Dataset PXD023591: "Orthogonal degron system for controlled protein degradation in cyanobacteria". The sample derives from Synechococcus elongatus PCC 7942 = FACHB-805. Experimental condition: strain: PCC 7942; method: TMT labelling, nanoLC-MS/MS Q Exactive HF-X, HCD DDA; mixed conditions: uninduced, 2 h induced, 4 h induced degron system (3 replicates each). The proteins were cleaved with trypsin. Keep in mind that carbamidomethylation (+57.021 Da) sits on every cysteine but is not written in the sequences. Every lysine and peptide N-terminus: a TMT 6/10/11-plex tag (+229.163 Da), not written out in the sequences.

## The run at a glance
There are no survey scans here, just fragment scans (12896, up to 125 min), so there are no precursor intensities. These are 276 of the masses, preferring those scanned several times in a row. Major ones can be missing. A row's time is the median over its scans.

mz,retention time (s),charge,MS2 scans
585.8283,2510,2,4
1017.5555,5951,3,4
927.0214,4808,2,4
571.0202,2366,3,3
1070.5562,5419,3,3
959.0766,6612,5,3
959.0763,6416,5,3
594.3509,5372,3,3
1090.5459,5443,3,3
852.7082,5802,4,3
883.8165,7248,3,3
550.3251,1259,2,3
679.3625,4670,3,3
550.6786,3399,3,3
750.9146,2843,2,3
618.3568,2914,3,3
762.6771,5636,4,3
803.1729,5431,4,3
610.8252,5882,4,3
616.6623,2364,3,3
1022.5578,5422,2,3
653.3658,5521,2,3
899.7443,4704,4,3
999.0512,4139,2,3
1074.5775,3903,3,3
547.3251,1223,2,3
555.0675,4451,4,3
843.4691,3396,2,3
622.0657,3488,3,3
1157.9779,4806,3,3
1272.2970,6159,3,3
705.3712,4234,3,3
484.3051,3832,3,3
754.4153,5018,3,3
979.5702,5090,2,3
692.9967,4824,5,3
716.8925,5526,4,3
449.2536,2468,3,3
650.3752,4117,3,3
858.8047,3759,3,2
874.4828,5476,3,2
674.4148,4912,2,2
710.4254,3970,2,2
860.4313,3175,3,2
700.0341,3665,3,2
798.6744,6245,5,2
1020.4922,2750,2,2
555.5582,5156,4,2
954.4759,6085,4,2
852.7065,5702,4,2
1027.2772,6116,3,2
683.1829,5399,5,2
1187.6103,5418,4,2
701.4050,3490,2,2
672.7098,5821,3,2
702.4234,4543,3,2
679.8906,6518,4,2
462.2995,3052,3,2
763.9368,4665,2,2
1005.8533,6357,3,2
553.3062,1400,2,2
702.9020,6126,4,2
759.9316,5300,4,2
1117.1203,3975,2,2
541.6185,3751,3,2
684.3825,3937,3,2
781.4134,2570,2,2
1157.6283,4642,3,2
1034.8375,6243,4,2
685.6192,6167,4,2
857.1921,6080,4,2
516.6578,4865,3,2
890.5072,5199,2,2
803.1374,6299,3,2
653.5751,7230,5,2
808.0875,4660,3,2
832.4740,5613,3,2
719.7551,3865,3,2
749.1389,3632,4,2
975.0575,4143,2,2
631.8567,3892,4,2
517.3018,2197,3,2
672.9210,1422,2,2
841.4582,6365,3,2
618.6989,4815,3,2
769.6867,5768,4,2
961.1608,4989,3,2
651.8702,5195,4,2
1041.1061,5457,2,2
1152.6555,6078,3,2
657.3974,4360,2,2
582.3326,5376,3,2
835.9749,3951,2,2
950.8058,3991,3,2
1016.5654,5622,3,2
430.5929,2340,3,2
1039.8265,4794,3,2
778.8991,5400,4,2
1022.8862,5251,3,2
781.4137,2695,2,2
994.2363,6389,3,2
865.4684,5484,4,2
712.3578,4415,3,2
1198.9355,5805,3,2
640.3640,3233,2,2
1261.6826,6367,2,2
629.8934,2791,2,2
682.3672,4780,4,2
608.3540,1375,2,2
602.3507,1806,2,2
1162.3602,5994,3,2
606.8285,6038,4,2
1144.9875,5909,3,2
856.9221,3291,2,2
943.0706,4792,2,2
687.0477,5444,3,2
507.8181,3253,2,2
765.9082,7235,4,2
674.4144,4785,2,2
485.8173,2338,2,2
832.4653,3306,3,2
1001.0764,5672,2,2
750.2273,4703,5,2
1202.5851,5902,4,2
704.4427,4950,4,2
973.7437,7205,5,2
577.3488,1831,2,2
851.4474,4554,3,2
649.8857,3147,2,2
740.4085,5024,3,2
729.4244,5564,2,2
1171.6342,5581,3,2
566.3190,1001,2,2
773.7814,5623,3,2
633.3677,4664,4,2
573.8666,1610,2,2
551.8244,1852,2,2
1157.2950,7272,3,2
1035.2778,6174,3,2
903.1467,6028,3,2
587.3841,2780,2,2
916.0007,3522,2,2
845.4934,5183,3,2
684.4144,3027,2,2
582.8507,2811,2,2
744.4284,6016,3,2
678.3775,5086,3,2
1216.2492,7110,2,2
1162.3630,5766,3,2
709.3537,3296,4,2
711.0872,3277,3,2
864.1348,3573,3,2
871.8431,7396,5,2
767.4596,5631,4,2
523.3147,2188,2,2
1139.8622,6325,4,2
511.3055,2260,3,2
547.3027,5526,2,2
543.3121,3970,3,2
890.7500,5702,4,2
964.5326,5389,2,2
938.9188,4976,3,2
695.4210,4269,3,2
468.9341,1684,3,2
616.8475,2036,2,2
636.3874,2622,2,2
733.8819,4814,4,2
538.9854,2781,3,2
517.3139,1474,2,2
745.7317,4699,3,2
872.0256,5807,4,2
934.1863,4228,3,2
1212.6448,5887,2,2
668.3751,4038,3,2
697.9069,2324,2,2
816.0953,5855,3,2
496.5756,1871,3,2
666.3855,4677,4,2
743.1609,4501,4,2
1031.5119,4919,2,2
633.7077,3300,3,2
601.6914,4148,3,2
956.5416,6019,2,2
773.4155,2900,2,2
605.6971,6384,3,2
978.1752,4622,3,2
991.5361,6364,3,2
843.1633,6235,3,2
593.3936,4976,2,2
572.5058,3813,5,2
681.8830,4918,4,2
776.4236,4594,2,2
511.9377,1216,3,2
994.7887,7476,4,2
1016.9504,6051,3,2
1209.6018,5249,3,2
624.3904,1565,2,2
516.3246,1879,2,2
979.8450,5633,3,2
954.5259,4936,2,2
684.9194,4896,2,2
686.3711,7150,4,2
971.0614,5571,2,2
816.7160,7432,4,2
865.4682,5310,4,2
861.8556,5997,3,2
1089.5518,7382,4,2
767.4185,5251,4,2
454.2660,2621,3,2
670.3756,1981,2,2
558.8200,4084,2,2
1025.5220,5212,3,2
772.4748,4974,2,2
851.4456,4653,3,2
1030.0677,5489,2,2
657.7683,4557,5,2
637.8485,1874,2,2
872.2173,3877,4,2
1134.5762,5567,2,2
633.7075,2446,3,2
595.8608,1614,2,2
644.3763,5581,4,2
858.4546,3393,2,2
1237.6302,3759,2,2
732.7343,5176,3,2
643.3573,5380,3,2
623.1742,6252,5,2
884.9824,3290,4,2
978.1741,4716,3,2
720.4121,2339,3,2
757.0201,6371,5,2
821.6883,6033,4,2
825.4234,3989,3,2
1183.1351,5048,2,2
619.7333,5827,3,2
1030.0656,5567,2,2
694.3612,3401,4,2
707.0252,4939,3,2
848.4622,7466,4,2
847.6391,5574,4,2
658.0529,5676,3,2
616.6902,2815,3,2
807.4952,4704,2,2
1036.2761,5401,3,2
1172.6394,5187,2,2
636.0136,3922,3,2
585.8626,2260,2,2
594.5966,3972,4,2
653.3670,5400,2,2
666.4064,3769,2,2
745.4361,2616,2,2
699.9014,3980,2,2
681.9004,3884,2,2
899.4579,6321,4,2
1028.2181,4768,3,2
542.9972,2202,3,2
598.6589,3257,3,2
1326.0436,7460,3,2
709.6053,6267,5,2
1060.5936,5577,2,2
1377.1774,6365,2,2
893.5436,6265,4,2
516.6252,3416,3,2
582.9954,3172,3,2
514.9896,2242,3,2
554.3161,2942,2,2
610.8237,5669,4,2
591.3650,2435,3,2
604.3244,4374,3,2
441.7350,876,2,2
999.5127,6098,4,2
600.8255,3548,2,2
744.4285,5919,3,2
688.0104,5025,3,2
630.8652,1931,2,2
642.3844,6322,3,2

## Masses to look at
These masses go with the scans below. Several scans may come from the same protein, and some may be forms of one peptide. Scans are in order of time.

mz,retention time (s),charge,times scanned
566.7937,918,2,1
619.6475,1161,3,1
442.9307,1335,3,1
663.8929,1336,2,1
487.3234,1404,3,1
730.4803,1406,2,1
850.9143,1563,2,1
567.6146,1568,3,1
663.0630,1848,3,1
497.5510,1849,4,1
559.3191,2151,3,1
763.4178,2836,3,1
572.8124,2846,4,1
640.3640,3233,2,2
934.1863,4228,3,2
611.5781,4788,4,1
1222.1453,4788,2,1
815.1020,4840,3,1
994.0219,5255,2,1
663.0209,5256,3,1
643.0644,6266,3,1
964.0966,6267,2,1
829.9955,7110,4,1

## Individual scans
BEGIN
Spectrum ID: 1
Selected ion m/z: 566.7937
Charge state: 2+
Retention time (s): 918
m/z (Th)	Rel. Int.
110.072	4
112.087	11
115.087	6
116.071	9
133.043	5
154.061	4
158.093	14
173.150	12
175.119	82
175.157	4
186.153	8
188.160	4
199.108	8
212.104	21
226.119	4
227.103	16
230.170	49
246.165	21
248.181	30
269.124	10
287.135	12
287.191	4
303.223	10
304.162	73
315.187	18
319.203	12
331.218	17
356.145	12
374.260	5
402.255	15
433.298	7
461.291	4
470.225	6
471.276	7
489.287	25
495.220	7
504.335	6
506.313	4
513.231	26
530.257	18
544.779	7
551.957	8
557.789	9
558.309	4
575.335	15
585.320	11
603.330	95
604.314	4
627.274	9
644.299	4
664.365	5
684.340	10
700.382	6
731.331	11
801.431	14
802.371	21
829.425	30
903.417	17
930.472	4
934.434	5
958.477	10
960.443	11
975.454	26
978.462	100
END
Rank 1: TASNPEER, 0.99
Source protein: Uncharacterized protein (Synpcc7942_0843, Q31PZ5)
Fragment assignments: 112.09 [imm. R-NH3], 158.09 [y1-NH3], 175.12 [y1], 199.11 [int PE-CO], 212.10 [int NP], 227.10 [int PE], 230.17 [cleaved tag], 287.14 [y2-NH3], 303.22 [a1], 304.16 [y2], 331.22 [b1], 356.15 [int PEE], 374.26 [a2], 402.26 [b2], 461.29 [a3], 471.28 [b3-H2O], 489.29 [b3], 513.23 [y4-NH3], 530.26 [y4], 557.79 [p-H2O++], 575.34 [a4], 585.32 [b4-H2O], 603.33 [b4], 627.27 [y5-NH3], 644.30 [y5], 700.38 [b5], 731.33 [y6], 801.43 [a6], 802.37 [y7], 829.43 [b6], 930.47 [a7], 958.48 [b7]

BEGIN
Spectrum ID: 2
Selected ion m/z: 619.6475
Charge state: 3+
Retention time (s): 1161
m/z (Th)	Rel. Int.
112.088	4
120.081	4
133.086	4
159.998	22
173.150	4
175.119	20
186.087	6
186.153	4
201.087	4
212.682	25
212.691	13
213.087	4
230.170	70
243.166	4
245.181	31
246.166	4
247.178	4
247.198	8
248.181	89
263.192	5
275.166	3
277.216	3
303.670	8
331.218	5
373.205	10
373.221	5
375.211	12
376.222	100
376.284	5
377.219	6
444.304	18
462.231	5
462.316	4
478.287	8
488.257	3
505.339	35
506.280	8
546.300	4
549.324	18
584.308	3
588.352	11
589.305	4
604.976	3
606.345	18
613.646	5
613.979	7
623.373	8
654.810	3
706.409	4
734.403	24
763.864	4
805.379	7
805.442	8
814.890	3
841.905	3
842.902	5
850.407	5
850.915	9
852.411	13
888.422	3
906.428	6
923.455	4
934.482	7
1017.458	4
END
Rank 1: TFAGQAETSETSSRR, 0.99
Source protein: Uncharacterized protein (Synpcc7942_0843, Q31PZ5)
Fragment assignments: 112.09 [imm. R-NH3], 120.08 [imm. F], 175.12 [y1], 230.17 [cleaved tag], 303.67 [y5++], 331.22 [b1], 462.23 [y8++], 478.29 [b2], 488.26 [y4-NH3], 549.32 [b3], 589.31 [y5-NH3], 606.35 [b4], 613.65 [p-H2O+++], 613.98 [p-NH3+++], 654.81 [y12++], 706.41 [a5], 734.40 [b5], 763.86 [y14++], 805.38 [y7-NH3], 805.44 [b6], 906.43 [y8-NH3], 923.46 [y8], 934.48 [b7]

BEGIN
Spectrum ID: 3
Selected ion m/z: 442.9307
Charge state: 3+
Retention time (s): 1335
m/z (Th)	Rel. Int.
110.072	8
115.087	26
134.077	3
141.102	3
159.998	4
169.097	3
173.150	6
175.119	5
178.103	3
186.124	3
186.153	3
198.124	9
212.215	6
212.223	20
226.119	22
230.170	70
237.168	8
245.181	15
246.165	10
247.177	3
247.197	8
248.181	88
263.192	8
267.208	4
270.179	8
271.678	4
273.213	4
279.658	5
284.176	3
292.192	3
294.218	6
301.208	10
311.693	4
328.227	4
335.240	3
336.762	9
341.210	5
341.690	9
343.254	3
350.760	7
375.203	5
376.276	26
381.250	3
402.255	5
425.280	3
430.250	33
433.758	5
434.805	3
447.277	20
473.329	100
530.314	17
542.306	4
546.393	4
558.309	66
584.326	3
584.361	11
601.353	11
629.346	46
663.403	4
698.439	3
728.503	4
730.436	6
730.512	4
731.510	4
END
Rank 1: AEQAPQPK, 0.99
Source protein: Uncharacterized protein (Synpcc7942_0843, Q31PZ5)
Fragment assignments: 141.10 [int AP-CO], 169.10 [int AP], 198.12 [int PQ-CO], 226.12 [int PQ], 230.17 [cleaved tag], 237.17 [y2++], 273.21 [a1], 301.21 [b1], 341.21 [y4-NH3++], 376.28 [y1], 402.26 [a2], 430.25 [b2], 473.33 [y2], 530.31 [a3], 558.31 [b3], 584.36 [y3-NH3], 601.35 [a4], 629.35 [b4], 698.44 [y4]

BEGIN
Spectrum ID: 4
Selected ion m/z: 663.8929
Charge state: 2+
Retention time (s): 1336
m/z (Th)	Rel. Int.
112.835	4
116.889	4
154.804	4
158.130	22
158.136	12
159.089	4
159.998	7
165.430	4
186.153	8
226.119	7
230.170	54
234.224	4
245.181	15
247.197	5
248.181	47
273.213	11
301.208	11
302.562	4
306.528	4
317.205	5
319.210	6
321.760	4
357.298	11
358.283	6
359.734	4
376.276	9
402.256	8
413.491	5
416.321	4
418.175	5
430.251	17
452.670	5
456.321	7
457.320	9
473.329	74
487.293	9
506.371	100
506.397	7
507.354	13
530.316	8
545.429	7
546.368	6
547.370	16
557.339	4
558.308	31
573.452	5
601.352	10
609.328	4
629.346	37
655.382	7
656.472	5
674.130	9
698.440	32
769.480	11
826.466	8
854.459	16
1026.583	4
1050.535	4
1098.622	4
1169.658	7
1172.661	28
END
Same neutral mass as scan 3, in a different charge state and at about the same time. The peaks in common include that scan's b1, b2, b3, b4, y1, y2 and y4.
Rank 1: AEQAPQPK, 0.99
Source protein: Uncharacterized protein (Synpcc7942_0843, Q31PZ5)
Fragment assignments: 230.17 [cleaved tag], 273.21 [a1], 301.21 [b1], 376.28 [y1], 402.26 [a2], 430.25 [b2], 473.33 [y2], 530.32 [a3], 558.31 [b3], 601.35 [a4], 629.35 [b4], 655.38 [p-NH3++], 698.44 [y4], 769.48 [y5], 826.47 [a6], 854.46 [b6], 1026.58 [y7]

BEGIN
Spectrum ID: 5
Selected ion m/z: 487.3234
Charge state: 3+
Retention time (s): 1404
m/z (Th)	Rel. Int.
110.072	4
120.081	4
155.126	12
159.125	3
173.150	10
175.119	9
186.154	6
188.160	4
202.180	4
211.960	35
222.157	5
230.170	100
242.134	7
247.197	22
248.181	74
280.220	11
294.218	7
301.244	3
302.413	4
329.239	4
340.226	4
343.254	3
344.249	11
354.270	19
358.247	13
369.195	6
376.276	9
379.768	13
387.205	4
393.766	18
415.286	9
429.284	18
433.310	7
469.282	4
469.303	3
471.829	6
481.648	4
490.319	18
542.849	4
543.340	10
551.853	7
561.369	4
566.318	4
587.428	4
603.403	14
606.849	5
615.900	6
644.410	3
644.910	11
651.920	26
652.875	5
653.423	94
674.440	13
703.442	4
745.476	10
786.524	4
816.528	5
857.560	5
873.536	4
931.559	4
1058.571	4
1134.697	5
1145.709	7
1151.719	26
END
Rank 1: KQAALNK, 0.99
Source protein: Uncharacterized protein (Synpcc7942_0843, Q31PZ5)
Fragment assignments: 230.17 [cleaved tag], 294.22 [b1++], 358.25 [b2++], 376.28 [y1], 393.77 [b3++], 429.28 [b4++], 481.65 [p-NH3+++], 490.32 [y2], 542.85 [b6++], 587.43 [b1], 603.40 [y3], 674.44 [y4], 745.48 [y5], 786.52 [b3], 857.56 [b4], 873.54 [y6]

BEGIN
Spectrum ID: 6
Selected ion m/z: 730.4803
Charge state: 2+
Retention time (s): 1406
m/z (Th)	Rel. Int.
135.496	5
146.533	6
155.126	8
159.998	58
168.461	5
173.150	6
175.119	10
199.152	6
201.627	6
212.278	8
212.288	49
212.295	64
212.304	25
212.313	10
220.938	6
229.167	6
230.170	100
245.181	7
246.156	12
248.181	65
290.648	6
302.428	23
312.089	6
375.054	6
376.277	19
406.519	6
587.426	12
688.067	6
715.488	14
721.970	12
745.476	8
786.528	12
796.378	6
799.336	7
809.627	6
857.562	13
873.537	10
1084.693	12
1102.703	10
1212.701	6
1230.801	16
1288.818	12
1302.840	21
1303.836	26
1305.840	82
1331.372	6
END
Same neutral mass as scan 5, at another charge and at about the same time. The peaks in common include scan 5's b1, b3, b4, y1, y5 and y6.
Rank 1: KQAALNK, 0.90
Source protein: Uncharacterized protein (Synpcc7942_0843, Q31PZ5)
Fragment assignments: 230.17 [cleaved tag], 376.28 [y1], 587.43 [b1], 715.49 [b2], 721.97 [p-NH3++], 745.48 [y5], 786.53 [b3], 857.56 [b4], 873.54 [y6], 1084.69 [b6]

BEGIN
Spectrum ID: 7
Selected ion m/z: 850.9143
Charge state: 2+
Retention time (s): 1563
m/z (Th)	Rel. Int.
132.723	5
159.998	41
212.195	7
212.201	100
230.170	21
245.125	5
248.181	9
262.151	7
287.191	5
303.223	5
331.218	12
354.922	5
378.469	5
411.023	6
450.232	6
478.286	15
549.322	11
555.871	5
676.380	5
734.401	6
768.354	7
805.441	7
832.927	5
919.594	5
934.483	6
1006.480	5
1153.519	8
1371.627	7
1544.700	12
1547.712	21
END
Compared with scan 2, this peptide measures about 156.11 Da lighter. The peaks in common include that scan's b1, b2, b3, b5, b6 and b7.
Rank 1: TFAGQAETSETSSR, 0.99
Source protein: Uncharacterized protein (Synpcc7942_0843, Q31PZ5)
Fragment assignments: 230.17 [cleaved tag], 245.13 [y2-NH3], 262.15 [y2], 303.22 [a1], 331.22 [b1], 450.23 [y4], 478.29 [b2], 549.32 [b3], 734.40 [b5], 805.44 [b6], 934.48 [b7]

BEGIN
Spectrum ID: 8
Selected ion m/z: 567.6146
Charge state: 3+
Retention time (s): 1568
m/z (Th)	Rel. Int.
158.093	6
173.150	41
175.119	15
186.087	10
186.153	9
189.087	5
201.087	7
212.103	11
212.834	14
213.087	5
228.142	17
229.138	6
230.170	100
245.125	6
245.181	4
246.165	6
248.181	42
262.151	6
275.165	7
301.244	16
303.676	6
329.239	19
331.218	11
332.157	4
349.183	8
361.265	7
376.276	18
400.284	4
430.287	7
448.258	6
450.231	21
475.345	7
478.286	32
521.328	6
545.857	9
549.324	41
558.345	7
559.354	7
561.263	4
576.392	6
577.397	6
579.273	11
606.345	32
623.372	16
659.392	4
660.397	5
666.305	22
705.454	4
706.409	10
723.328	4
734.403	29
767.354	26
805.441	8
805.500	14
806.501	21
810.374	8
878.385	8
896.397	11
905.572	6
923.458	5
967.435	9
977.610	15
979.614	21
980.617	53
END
The same neutral mass as scan 7, in a different charge state and at about the same time. Shared peaks include that scan's b1, b2, b3, b5, b6, y2 and y4.
Rank 1: TFAGQAETSETSSR, 0.99
Source protein: Uncharacterized protein (Synpcc7942_0843, Q31PZ5)
Fragment assignments: 158.09 [y1-NH3], 175.12 [y1], 230.17 [cleaved tag], 245.13 [y2-NH3], 262.15 [y2], 331.22 [b1], 332.16 [y3-NH3], 349.18 [y3], 450.23 [y4], 478.29 [b2], 521.33 [a3], 549.32 [b3], 561.26 [y5-H2O], 579.27 [y5], 606.35 [b4], 666.31 [y6], 706.41 [a5], 734.40 [b5], 767.35 [y7], 805.44 [b6], 878.39 [y8-H2O], 896.40 [y8], 967.44 [y9]

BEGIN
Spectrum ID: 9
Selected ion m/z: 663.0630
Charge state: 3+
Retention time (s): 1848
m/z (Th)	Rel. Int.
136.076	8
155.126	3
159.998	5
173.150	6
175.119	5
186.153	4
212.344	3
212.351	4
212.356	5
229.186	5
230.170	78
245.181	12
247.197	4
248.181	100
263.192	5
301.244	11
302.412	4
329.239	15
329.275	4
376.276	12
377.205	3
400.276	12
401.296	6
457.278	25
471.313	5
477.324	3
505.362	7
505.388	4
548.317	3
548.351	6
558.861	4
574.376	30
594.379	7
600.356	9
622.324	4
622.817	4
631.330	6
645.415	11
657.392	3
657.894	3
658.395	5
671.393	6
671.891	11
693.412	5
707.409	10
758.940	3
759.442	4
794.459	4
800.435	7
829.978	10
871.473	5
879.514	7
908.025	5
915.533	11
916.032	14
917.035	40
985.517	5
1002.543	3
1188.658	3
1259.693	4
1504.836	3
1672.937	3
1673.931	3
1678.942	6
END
Rank 1: VAAEAEANKAPTK, 0.99
Source protein: Uncharacterized protein (Synpcc7942_0843, Q31PZ5)
Fragment assignments: 230.17 [cleaved tag], 301.24 [a1], 329.24 [b1], 376.28 [y1], 400.28 [b2], 471.31 [b3], 477.32 [y2], 558.86 [y6++], 574.38 [y3], 594.38 [y7++], 600.36 [b4], 645.42 [y4], 657.39 [p-NH3+++], 671.39 [b5], 671.89 [b9++], 707.41 [b10++], 758.94 [y10++], 759.44 [y10++ 13C], 794.46 [y11++], 800.44 [b6], 829.98 [y12++], 871.47 [b7], 985.52 [b8]

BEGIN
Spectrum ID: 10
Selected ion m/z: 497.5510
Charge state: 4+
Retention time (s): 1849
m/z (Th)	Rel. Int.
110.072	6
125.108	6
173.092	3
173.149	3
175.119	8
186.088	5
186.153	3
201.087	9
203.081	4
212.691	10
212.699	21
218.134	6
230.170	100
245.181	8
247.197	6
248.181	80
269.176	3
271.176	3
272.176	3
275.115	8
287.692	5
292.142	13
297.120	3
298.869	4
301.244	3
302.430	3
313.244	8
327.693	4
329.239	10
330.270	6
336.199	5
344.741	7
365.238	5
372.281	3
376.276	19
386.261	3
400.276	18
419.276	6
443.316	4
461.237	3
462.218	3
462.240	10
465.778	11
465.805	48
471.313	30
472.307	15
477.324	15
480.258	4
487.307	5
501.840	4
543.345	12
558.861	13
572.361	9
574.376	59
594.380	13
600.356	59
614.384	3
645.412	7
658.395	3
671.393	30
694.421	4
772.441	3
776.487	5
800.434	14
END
The same neutral mass as scan 9, in a different charge state and at about the same time. Recurring here: that scan's b5, b6, y1, y2, y3, y4, y6++ and y7++.
Rank 1: VAAEAEANKAPTK, 0.99
Source protein: Uncharacterized protein (Synpcc7942_0843, Q31PZ5)
Fragment assignments: 230.17 [cleaved tag], 287.69 [y3++], 301.24 [a1], 329.24 [b1], 372.28 [a2], 376.28 [y1], 400.28 [b2], 443.32 [a3], 471.31 [b3], 477.32 [y2], 501.84 [y5++], 543.35 [int ANK], 558.86 [y6++], 572.36 [a4], 574.38 [y3], 594.38 [y7++], 600.36 [b4], 614.38 [int ANKA], 645.41 [y4], 671.39 [b5], 694.42 [y9++], 772.44 [a6], 800.43 [b6]

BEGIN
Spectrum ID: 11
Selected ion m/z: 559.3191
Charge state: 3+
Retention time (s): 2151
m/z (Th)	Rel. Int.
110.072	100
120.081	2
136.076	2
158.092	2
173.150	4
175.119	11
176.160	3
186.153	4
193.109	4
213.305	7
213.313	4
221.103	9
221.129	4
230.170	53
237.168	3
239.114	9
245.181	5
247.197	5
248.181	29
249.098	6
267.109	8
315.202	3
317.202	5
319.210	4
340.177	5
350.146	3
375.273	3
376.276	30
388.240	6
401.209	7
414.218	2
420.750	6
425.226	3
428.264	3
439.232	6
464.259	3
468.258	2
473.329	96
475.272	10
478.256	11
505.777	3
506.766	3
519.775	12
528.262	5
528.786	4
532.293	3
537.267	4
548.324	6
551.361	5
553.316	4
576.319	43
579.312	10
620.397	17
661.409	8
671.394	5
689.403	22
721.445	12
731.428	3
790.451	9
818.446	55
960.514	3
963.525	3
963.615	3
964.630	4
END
Rank 1: SASTIEHTFPK, 0.99
Source protein: Uncharacterized protein (Synpcc7942_0843, Q31PZ5)
Fragment assignments: 110.07 [imm. H], 120.08 [imm. F], 221.10 [int HT-H2O], 230.17 [cleaved tag], 237.17 [y2++], 239.11 [int HT], 249.10 [int EH-H2O], 267.11 [int EH], 317.20 [b1], 376.28 [y1], 388.24 [b2], 420.75 [y5-H2O++], 473.33 [y2], 475.27 [b3], 478.26 [b7++], 519.78 [b8-H2O++], 528.79 [b8++], 548.32 [a4], 553.32 [p-H2O+++], 576.32 [b4], 620.40 [y3], 661.41 [a5], 671.39 [b5-H2O], 689.40 [b5], 721.45 [y4], 790.45 [a6], 818.45 [b6]

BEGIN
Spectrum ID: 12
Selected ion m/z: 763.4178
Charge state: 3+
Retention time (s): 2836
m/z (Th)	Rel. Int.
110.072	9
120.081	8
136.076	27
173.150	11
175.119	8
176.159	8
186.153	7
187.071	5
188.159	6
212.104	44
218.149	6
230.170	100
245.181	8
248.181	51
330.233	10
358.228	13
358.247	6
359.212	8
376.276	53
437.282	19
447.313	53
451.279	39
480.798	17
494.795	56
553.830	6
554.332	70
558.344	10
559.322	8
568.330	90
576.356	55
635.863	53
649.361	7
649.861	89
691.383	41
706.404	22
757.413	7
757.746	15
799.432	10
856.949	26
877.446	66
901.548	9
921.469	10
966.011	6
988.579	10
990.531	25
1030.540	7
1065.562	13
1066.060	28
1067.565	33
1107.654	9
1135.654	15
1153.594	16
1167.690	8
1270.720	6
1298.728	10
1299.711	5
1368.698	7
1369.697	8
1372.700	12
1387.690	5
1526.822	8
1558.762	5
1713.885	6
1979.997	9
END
Rank 1: QKGESFYLDADEAK, 0.99
Source protein: Uncharacterized protein (Synpcc7942_0843, Q31PZ5)
Fragment assignments: 120.08 [imm. F], 136.08 [imm. Y], 187.07 [int GE], 230.17 [cleaved tag], 330.23 [a1], 358.23 [b1], 358.25 [b2++], 376.28 [y1], 447.31 [y2], 451.28 [b4++], 494.80 [b5++], 558.34 [y3-H2O], 568.33 [b6++], 576.36 [y3], 649.86 [b7++], 691.38 [y4], 706.40 [b8++], 757.41 [p-H2O+++], 757.75 [p-NH3+++], 799.43 [b10++], 856.95 [b11++], 877.45 [y6], 901.55 [b4], 921.47 [b12++], 966.01 [y13++], 988.58 [b5], 990.53 [y7], 1107.65 [a6], 1135.65 [b6], 1153.59 [y8], 1387.69 [y10], 1526.82 [b9]

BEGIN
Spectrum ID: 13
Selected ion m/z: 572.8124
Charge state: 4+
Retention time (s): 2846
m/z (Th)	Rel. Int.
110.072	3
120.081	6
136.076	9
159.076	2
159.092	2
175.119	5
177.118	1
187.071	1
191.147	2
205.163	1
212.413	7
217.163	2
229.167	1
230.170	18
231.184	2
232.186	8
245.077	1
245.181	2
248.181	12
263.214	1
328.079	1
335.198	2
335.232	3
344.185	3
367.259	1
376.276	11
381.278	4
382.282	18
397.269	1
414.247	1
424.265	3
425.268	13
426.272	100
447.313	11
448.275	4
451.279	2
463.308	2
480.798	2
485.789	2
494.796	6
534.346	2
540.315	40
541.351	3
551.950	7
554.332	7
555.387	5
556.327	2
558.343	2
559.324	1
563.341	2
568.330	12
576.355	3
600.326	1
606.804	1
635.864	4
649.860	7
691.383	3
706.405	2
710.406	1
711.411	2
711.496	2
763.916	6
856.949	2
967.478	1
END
Same neutral mass as scan 12, at another charge and at about the same time. Recurring here: scan 12's b6++, b7++, b8++, b11++, y1, y2, y3 and y4.
Rank 1: QKGESFYLDADEAK, 0.99
Source protein: Uncharacterized protein (Synpcc7942_0843, Q31PZ5)
Fragment assignments: 120.08 [imm. F], 136.08 [imm. Y], 230.17 [cleaved tag], 376.28 [y1], 447.31 [y2], 451.28 [b4++], 485.79 [b5-H2O++], 494.80 [b5++], 558.34 [y3-H2O], 559.32 [y3-NH3], 568.33 [b6++], 576.36 [y3], 649.86 [b7++], 691.38 [y4], 706.41 [b8++], 763.92 [b9++], 856.95 [b11++]

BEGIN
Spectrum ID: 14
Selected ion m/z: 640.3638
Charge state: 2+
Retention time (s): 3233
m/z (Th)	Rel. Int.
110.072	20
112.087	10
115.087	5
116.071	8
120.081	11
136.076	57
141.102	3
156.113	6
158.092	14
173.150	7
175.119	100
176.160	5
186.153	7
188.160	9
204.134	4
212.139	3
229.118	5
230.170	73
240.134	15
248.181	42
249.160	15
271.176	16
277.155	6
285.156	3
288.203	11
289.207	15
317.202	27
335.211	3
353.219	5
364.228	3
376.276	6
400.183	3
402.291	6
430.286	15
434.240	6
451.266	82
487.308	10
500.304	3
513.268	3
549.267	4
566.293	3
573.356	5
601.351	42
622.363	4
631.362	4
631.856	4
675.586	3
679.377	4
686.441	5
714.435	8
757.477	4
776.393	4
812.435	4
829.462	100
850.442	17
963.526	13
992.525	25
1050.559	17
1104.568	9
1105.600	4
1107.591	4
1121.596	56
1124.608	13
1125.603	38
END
Rank 1: SLGNLDYIR, 0.99
Source protein: Uncharacterized protein (Synpcc7942_0843, Q31PZ5)
Fragment assignments: 112.09 [imm. R-NH3], 136.08 [imm. Y], 158.09 [y1-NH3], 175.12 [y1], 229.12 [int LD], 230.17 [cleaved tag], 249.16 [int YI-CO], 271.18 [y2-NH3], 277.16 [int YI], 285.16 [int LGN], 288.20 [y2], 289.21 [a1], 317.20 [b1], 400.18 [int GNLD], 402.29 [a2], 430.29 [b2], 434.24 [y3-NH3], 451.27 [y3], 487.31 [b3], 549.27 [y4-NH3], 566.29 [y4], 573.36 [a4], 601.35 [b4], 631.36 [p-H2O++], 631.86 [p-NH3++], 679.38 [y5], 686.44 [a5], 714.44 [b5], 776.39 [y6-NH3], 812.44 [b6-NH3], 829.46 [b6], 850.44 [y7], 963.53 [y8], 992.53 [b7], 1105.60 [b8]

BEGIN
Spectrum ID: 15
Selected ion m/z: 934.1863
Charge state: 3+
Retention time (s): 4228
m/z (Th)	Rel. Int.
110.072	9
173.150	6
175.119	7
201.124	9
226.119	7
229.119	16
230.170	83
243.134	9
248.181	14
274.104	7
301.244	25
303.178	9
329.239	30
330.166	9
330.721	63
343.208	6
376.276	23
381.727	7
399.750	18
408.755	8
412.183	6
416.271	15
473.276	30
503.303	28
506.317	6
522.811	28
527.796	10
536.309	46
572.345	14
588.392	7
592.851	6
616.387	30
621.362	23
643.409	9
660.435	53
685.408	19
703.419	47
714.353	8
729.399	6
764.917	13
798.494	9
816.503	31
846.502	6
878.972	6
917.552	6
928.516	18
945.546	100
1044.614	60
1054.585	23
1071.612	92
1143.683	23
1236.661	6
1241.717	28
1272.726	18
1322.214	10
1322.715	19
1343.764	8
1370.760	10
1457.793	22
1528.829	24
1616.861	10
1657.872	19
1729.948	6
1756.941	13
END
Rank 1: VSSLSLEVVEASEGLPQADQRK, 0.99
Source protein: Uncharacterized protein (Synpcc7942_0843, Q31PZ5)
Fragment assignments: 201.12 [int SL], 226.12 [int PQ], 229.12 [int EV], 230.17 [cleaved tag], 243.13 [int LE], 274.10 [int SEG], 301.24 [a1], 329.24 [b1], 330.17 [int SLE], 330.72 [y3++], 376.28 [y1], 412.18 [int PQAD], 416.27 [b2], 503.30 [b3], 527.80 [y7-NH3++], 536.31 [y7++], 588.39 [a4], 592.85 [y8++], 616.39 [b4], 621.36 [y9++], 643.41 [y3-NH3], 660.44 [y3], 685.41 [b5-H2O], 703.42 [b5], 729.40 [y11++], 764.92 [y12++], 798.49 [b6-H2O], 816.50 [b6], 846.50 [y5], 878.97 [y14++], 917.55 [a7], 928.52 [y15++], 945.55 [b7], 1044.61 [b8], 1054.59 [y7-NH3], 1071.61 [y7], 1143.68 [b9], 1236.66 [y21++], 1241.72 [y9], 1272.73 [b10], 1343.76 [b11], 1370.76 [y10], 1457.79 [y11], 1528.83 [y12], 1616.86 [b14], 1657.87 [y13], 1729.95 [b15], 1756.94 [y14]

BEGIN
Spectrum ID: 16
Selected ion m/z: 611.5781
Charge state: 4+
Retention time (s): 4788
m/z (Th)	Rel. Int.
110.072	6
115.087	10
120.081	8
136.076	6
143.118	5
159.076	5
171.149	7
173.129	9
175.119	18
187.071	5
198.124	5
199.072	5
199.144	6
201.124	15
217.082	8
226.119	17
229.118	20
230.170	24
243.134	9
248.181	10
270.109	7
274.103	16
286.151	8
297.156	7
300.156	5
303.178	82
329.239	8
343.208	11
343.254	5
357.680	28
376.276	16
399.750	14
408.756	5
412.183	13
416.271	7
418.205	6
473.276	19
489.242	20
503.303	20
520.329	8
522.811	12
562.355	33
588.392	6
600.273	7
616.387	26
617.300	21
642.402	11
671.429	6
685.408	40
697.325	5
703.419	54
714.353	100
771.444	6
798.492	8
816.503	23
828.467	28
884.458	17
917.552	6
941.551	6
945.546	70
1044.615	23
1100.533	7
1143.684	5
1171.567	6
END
Compared with scan 15, the neutral mass is about 357.25 Da lighter. Recurring here: that scan's b2, b3, b4, b5, b6, b7, b8 and b9. Moved by the same mass, divided by the ion's charge: scan 15's y3 to 303.18 (y2 here), y5 to 489.24 (y4 here), y7 to 714.35 (y6 here), y7++ to 357.68 (y6++ here), y9 to 884.46 (y8 here).
Rank 1: VSSLSLEVVEASEGLPQADQR, 0.99
Source protein: Uncharacterized protein (Synpcc7942_0843, Q31PZ5)
Fragment assignments: 159.08 [int AS], 171.15 [int VV-CO], 173.13 [int SL-CO], 175.12 [y1], 187.07 [int EG], 198.12 [int PQ-CO], 199.07 [int SE-H2O], 199.14 [int VV], 201.12 [int SL], 217.08 [int SE], 226.12 [int PQ], 229.12 [int EV], 230.17 [cleaved tag], 243.13 [int LE], 274.10 [int SEG], 286.15 [y2-NH3], 297.16 [int PQA], 300.16 [int VEA], 303.18 [y2], 329.24 [b1], 357.68 [y6++], 412.18 [int PQAD], 416.27 [b2], 418.21 [y3], 489.24 [y4], 503.30 [b3], 588.39 [a4], 600.27 [y5-NH3], 616.39 [b4], 617.30 [y5], 685.41 [b5-H2O], 697.33 [y6-NH3], 703.42 [b5], 714.35 [y6], 798.49 [b6-H2O], 816.50 [b6], 884.46 [y8], 917.55 [a7], 945.55 [b7], 1044.62 [b8], 1100.53 [y10], 1143.68 [b9], 1171.57 [y11]
Probably co-isolated: LIADEGIETVWK (3+, m/z 611.36): 376.28 [y1], 562.36 [y2], 642.40 [b4], 771.44 [b5], 828.47 [b6], 941.55 [b7]

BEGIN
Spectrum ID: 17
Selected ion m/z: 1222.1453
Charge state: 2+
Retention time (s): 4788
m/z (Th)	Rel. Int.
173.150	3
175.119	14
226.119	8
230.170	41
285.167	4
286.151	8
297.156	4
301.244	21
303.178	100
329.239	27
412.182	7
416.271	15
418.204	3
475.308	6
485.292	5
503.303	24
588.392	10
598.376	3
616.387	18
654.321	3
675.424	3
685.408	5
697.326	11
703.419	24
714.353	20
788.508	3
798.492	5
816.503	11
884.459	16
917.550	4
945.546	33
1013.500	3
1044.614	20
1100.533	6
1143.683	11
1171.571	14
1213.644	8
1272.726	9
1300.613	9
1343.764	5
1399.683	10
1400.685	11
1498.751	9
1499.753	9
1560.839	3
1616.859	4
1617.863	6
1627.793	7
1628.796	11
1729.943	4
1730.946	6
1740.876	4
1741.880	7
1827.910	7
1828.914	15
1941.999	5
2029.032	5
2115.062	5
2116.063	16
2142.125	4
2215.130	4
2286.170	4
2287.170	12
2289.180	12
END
The same neutral mass as scan 16, at another charge and at about the same time. Recurring here: scan 16's b9, y1, y2, y3, y6, y8, y10 and y11.
Rank 1: VSSLSLEVVEASEGLPQADQR, 0.99
Source protein: Uncharacterized protein (Synpcc7942_0843, Q31PZ5)
Fragment assignments: 175.12 [y1], 226.12 [int PQ], 230.17 [cleaved tag], 285.17 [y2-H2O], 286.15 [y2-NH3], 297.16 [int PQA], 301.24 [a1], 303.18 [y2], 329.24 [b1], 412.18 [int PQAD], 416.27 [b2], 418.20 [y3], 475.31 [a3], 485.29 [b3-H2O], 503.30 [b3], 588.39 [a4], 598.38 [b4-H2O], 616.39 [b4], 675.42 [a5], 685.41 [b5-H2O], 697.33 [y6-NH3], 703.42 [b5], 714.35 [y6], 788.51 [a6], 798.49 [b6-H2O], 816.50 [b6], 884.46 [y8], 917.55 [a7], 945.55 [b7], 1013.50 [y9], 1044.61 [b8], 1100.53 [y10], 1143.68 [b9], 1171.57 [y11], 1213.64 [p-NH3++], 1272.73 [b10], 1300.61 [y12], 1343.76 [b11], 1399.68 [y13], 1400.69 [y13 13C], 1498.75 [y14], 1499.75 [y14 13C], 1616.86 [b14], 1617.86 [b14 13C], 1627.79 [y15], 1628.80 [y15 13C], 1729.94 [b15], 1730.95 [b15 13C], 1740.88 [y16], 1741.88 [y16 13C], 1827.91 [y17], 1828.91 [y17 13C], 2115.06 [y20]

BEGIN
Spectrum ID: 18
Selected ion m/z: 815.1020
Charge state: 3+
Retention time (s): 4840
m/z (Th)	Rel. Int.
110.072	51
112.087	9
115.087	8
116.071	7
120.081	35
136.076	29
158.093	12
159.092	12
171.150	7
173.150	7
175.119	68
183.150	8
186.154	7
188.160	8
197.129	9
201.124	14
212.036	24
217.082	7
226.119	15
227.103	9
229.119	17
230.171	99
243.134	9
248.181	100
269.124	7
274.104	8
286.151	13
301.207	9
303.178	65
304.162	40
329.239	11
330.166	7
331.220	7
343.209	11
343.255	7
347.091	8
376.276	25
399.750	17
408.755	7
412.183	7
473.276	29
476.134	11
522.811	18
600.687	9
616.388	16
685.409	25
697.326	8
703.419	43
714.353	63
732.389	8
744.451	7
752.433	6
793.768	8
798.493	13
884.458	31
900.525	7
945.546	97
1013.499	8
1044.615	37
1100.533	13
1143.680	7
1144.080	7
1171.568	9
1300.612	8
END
Same neutral mass as scan 16, in a different charge state. The peaks in common include that scan's b8, b9, y1, y2, y6, y8, y10 and y11.
Rank 1: VSSLSLEVVEASEGLPQADQR, 0.99
Source protein: Uncharacterized protein (Synpcc7942_0843, Q31PZ5)
Fragment assignments: 112.09 [imm. R-NH3], 158.09 [y1-NH3], 175.12 [y1], 201.12 [int SL], 217.08 [int SE], 226.12 [int PQ], 229.12 [int EV], 230.17 [cleaved tag], 243.13 [int LE], 274.10 [int SEG], 286.15 [y2-NH3], 303.18 [y2], 329.24 [b1], 330.17 [int SLE], 412.18 [int PQAD], 616.39 [b4], 685.41 [b5-H2O], 697.33 [y6-NH3], 703.42 [b5], 714.35 [y6], 798.49 [b6-H2O], 884.46 [y8], 945.55 [b7], 1013.50 [y9], 1044.62 [b8], 1100.53 [y10], 1143.68 [b9], 1171.57 [y11], 1300.61 [y12]

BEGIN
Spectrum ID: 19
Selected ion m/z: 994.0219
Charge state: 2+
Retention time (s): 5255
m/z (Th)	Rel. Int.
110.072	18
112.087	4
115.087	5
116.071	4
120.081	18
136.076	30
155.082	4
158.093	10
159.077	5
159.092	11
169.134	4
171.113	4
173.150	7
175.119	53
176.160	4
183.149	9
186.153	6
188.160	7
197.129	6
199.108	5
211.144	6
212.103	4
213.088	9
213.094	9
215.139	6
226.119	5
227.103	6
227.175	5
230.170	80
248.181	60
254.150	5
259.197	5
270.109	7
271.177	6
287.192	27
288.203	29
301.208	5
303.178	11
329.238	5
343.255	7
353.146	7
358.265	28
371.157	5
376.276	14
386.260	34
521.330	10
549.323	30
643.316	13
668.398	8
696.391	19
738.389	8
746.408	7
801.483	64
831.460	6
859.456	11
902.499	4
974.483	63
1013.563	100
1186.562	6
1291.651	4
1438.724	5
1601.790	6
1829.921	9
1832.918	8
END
Rank 1: GVYFYDPDGTLLEIR, 0.99
Source protein: VOC domain-containing protein (Synpcc7942_0572, Q31QR5)
Fragment assignments: 112.09 [imm. R-NH3], 120.08 [imm. F], 136.08 [imm. Y], 158.09 [y1-NH3], 159.08 [int GT], 175.12 [y1], 197.13 [int TL-H2O], 213.09 [int DP], 215.14 [int TL], 227.18 [int LL], 230.17 [cleaved tag], 259.20 [a1], 270.11 [int PDG], 271.18 [y2-NH3], 287.19 [b1], 288.20 [y2], 358.27 [a2], 371.16 [int PDGT], 386.26 [b2], 521.33 [a3], 549.32 [b3], 668.40 [a4], 696.39 [b4], 801.48 [y7], 831.46 [a5], 859.46 [b5], 974.48 [b6], 1013.56 [y9], 1186.56 [b8], 1291.65 [y11], 1438.72 [y12], 1601.79 [y13]

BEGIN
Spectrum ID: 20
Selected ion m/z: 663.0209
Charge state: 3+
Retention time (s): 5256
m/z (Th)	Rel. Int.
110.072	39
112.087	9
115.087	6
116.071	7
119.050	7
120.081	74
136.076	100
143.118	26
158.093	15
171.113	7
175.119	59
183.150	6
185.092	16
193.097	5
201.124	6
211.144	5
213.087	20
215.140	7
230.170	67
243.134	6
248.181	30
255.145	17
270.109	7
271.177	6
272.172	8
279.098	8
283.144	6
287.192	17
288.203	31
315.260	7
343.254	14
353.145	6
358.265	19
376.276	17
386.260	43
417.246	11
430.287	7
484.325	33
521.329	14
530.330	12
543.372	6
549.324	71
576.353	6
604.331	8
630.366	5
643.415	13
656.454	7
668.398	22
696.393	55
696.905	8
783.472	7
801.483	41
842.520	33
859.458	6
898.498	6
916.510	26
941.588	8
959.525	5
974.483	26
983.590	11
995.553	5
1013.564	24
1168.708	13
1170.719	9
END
The same neutral mass as scan 19, at another charge and at about the same time. The peaks in common include that scan's b3, b4, b5, b6, y1, y2, y7 and y9.
Rank 1: GVYFYDPDGTLLEIR, 0.99
Source protein: VOC domain-containing protein (Synpcc7942_0572, Q31QR5)
Fragment assignments: 112.09 [imm. R-NH3], 120.08 [imm. F], 136.08 [imm. Y], 158.09 [y1-NH3], 175.12 [y1], 185.09 [int DP-CO], 213.09 [int DP], 215.14 [int TL], 230.17 [cleaved tag], 243.13 [int LE], 270.11 [int PDG], 271.18 [y2-NH3], 279.10 [int YD], 287.19 [b1], 288.20 [y2], 358.27 [a2], 386.26 [b2], 417.25 [y3], 521.33 [a3], 530.33 [y4], 549.32 [b3], 643.42 [y5], 668.40 [a4], 696.39 [b4], 783.47 [y7-H2O], 801.48 [y7], 859.46 [b5], 898.50 [y8-H2O], 916.51 [y8], 974.48 [b6], 995.55 [y9-H2O], 1013.56 [y9]

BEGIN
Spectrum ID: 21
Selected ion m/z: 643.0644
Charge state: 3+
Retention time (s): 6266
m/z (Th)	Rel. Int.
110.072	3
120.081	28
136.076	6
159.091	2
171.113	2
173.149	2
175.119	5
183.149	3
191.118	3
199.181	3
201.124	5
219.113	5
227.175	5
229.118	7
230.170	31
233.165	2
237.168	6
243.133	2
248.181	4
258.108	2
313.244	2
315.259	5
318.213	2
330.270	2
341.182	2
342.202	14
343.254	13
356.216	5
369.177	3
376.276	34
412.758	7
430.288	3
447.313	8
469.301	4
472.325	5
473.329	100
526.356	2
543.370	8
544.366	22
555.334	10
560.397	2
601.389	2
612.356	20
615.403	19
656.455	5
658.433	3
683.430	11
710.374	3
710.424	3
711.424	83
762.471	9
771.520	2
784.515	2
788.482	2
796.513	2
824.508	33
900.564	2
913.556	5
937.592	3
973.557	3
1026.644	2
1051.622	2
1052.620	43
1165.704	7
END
Rank 1: LPDGVILDLFAAPK, 0.99
Source protein: VOC domain-containing protein (Synpcc7942_0572, Q31QR5)
Fragment assignments: 120.08 [imm. F], 191.12 [int FA-CO], 199.18 [int IL-CO], 201.12 [int LD-CO], 219.11 [int FA], 227.18 [int IL], 229.12 [int LD], 230.17 [cleaved tag], 237.17 [y2++], 315.26 [a1], 342.20 [int ILD], 343.25 [b1], 369.18 [int PDGV], 376.28 [y1], 473.33 [y2], 526.36 [y3-H2O], 544.37 [y3], 555.33 [b3], 612.36 [b4], 615.40 [y4], 683.43 [a5], 711.42 [b5], 762.47 [y5], 796.51 [a6], 824.51 [b6], 937.59 [b7], 973.56 [y7-NH3], 1052.62 [b8], 1165.70 [b9]

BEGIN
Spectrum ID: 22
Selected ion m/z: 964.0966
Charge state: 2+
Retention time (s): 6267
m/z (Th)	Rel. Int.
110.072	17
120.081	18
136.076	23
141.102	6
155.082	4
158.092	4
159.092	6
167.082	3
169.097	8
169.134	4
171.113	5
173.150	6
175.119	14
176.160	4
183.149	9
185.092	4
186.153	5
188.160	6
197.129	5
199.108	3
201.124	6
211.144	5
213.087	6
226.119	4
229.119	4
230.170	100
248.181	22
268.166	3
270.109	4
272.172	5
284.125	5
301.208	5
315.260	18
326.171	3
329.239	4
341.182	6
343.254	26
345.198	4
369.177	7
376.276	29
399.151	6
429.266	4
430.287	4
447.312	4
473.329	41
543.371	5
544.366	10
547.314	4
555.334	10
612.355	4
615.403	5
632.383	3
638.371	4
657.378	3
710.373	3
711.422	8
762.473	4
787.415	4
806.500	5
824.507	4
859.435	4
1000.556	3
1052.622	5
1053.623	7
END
The same neutral mass as scan 21, at another charge and at about the same time. Recurring here: scan 21's b5, b6, b8, y1, y2, y3, y4 and y5.
Rank 1: LPDGVILDLFAAPK, 0.90
Source protein: VOC domain-containing protein (Synpcc7942_0572, Q31QR5)
Fragment assignments: 120.08 [imm. F], 230.17 [cleaved tag], 270.11 [int PDG], 315.26 [a1], 343.25 [b1], 369.18 [int PDGV], 376.28 [y1], 473.33 [y2], 544.37 [y3], 555.33 [b3], 612.36 [b4], 615.40 [y4], 711.42 [b5], 762.47 [y5], 806.50 [b6-H2O], 824.51 [b6], 1052.62 [b8], 1053.62 [b8 13C]

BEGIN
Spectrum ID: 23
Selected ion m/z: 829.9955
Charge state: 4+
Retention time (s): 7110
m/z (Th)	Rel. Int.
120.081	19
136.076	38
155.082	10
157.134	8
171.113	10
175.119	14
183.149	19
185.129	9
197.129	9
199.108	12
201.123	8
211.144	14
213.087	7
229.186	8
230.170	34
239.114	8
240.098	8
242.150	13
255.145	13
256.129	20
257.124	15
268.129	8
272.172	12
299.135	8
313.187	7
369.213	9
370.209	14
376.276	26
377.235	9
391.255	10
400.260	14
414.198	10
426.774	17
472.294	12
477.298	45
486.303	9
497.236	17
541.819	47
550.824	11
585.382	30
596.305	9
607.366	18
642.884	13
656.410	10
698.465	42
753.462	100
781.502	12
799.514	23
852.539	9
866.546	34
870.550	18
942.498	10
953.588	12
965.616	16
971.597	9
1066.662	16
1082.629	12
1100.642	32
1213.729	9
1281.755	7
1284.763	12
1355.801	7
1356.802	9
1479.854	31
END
Rank 1: ELLLTATELAALQQIPTSQTVLPLASLPR, 0.90
Source protein: DNA repair protein RecO (recO, Q31PK5)
Fragment assignments: 157.13 [int LA-CO], 171.11 [int PT-CO], 175.12 [y1], 183.15 [int IP-CO], 185.13 [int LA], 199.11 [int PT], 201.12 [int TV], 211.14 [int IP], 230.17 [cleaved tag], 242.15 [int LQ], 255.15 [y2-NH3], 257.12 [int QQ], 272.17 [y2], 313.19 [int ALQ], 369.21 [int PLAS], 370.21 [int LQQ], 377.24 [y7++], 414.20 [int PTSQ], 472.29 [b2], 585.38 [b3], 656.41 [y6], 698.47 [b4], 753.46 [y7], 781.50 [b5-H2O], 799.51 [b5], 852.54 [b6-H2O], 866.55 [y8], 870.55 [b6], 953.59 [b7-H2O], 965.62 [y9], 971.60 [b7], 1066.66 [y10], 1082.63 [b8-H2O], 1100.64 [b8], 1213.73 [b9], 1281.76 [y12], 1284.76 [b10], 1355.80 [b11], 1356.80 [b11 13C], 1479.85 [y14]

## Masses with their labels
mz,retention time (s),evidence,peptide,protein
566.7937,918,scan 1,TASNPEER,Uncharacterized protein (Q31PZ5)
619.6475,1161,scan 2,TFAGQAETSETSSRR,Uncharacterized protein (Q31PZ5)
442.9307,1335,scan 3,AEQAPQPK,Uncharacterized protein (Q31PZ5)
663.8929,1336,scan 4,AEQAPQPK,Uncharacterized protein (Q31PZ5)
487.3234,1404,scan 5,KQAALNK,Uncharacterized protein (Q31PZ5)
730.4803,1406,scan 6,KQAALNK,Uncharacterized protein (Q31PZ5)
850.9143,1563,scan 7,TFAGQAETSETSSR,Uncharacterized protein (Q31PZ5)
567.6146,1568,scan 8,TFAGQAETSETSSR,Uncharacterized protein (Q31PZ5)
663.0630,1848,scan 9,VAAEAEANKAPTK,Uncharacterized protein (Q31PZ5)
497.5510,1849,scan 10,VAAEAEANKAPTK,Uncharacterized protein (Q31PZ5)
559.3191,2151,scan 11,SASTIEHTFPK,Uncharacterized protein (Q31PZ5)
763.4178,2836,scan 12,QKGESFYLDADEAK,Uncharacterized protein (Q31PZ5)
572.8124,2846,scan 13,QKGESFYLDADEAK,Uncharacterized protein (Q31PZ5)
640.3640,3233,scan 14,SLGNLDYIR,Uncharacterized protein (Q31PZ5)
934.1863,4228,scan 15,VSSLSLEVVEASEGLPQADQRK,Uncharacterized protein (Q31PZ5)
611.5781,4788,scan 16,VSSLSLEVVEASEGLPQADQR,Uncharacterized protein (Q31PZ5)
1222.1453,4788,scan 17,VSSLSLEVVEASEGLPQADQR,Uncharacterized protein (Q31PZ5)
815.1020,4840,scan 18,VSSLSLEVVEASEGLPQADQR,Uncharacterized protein (Q31PZ5)
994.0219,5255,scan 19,GVYFYDPDGTLLEIR,VOC domain-containing protein (Q31QR5)
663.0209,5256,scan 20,GVYFYDPDGTLLEIR,VOC domain-containing protein (Q31QR5)
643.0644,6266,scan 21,LPDGVILDLFAAPK,VOC domain-containing protein (Q31QR5)
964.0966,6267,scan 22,LPDGVILDLFAAPK,VOC domain-containing protein (Q31QR5)
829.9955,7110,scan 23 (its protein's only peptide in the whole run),ELLLTATELAALQQIPTSQTVLPLASLPR,recO (rests on one peptide)

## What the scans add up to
- Scans 1, 2, 3, 4, 5, 6, 7, 8, 9, 10, 11, 12, 13, 14, 15, 16, 17 and 18: 11 peptides of Uncharacterized protein (Synpcc7942_0843, Q31PZ5). These scans cover residues 15-64 and 70-125 of its 143 residues.
- Scans 19, 20, 21 and 22: 2 peptides of VOC domain-containing protein (Synpcc7942_0572, Q31QR5). These scans cover residues 62-75 and 128-142 of its 146 residues.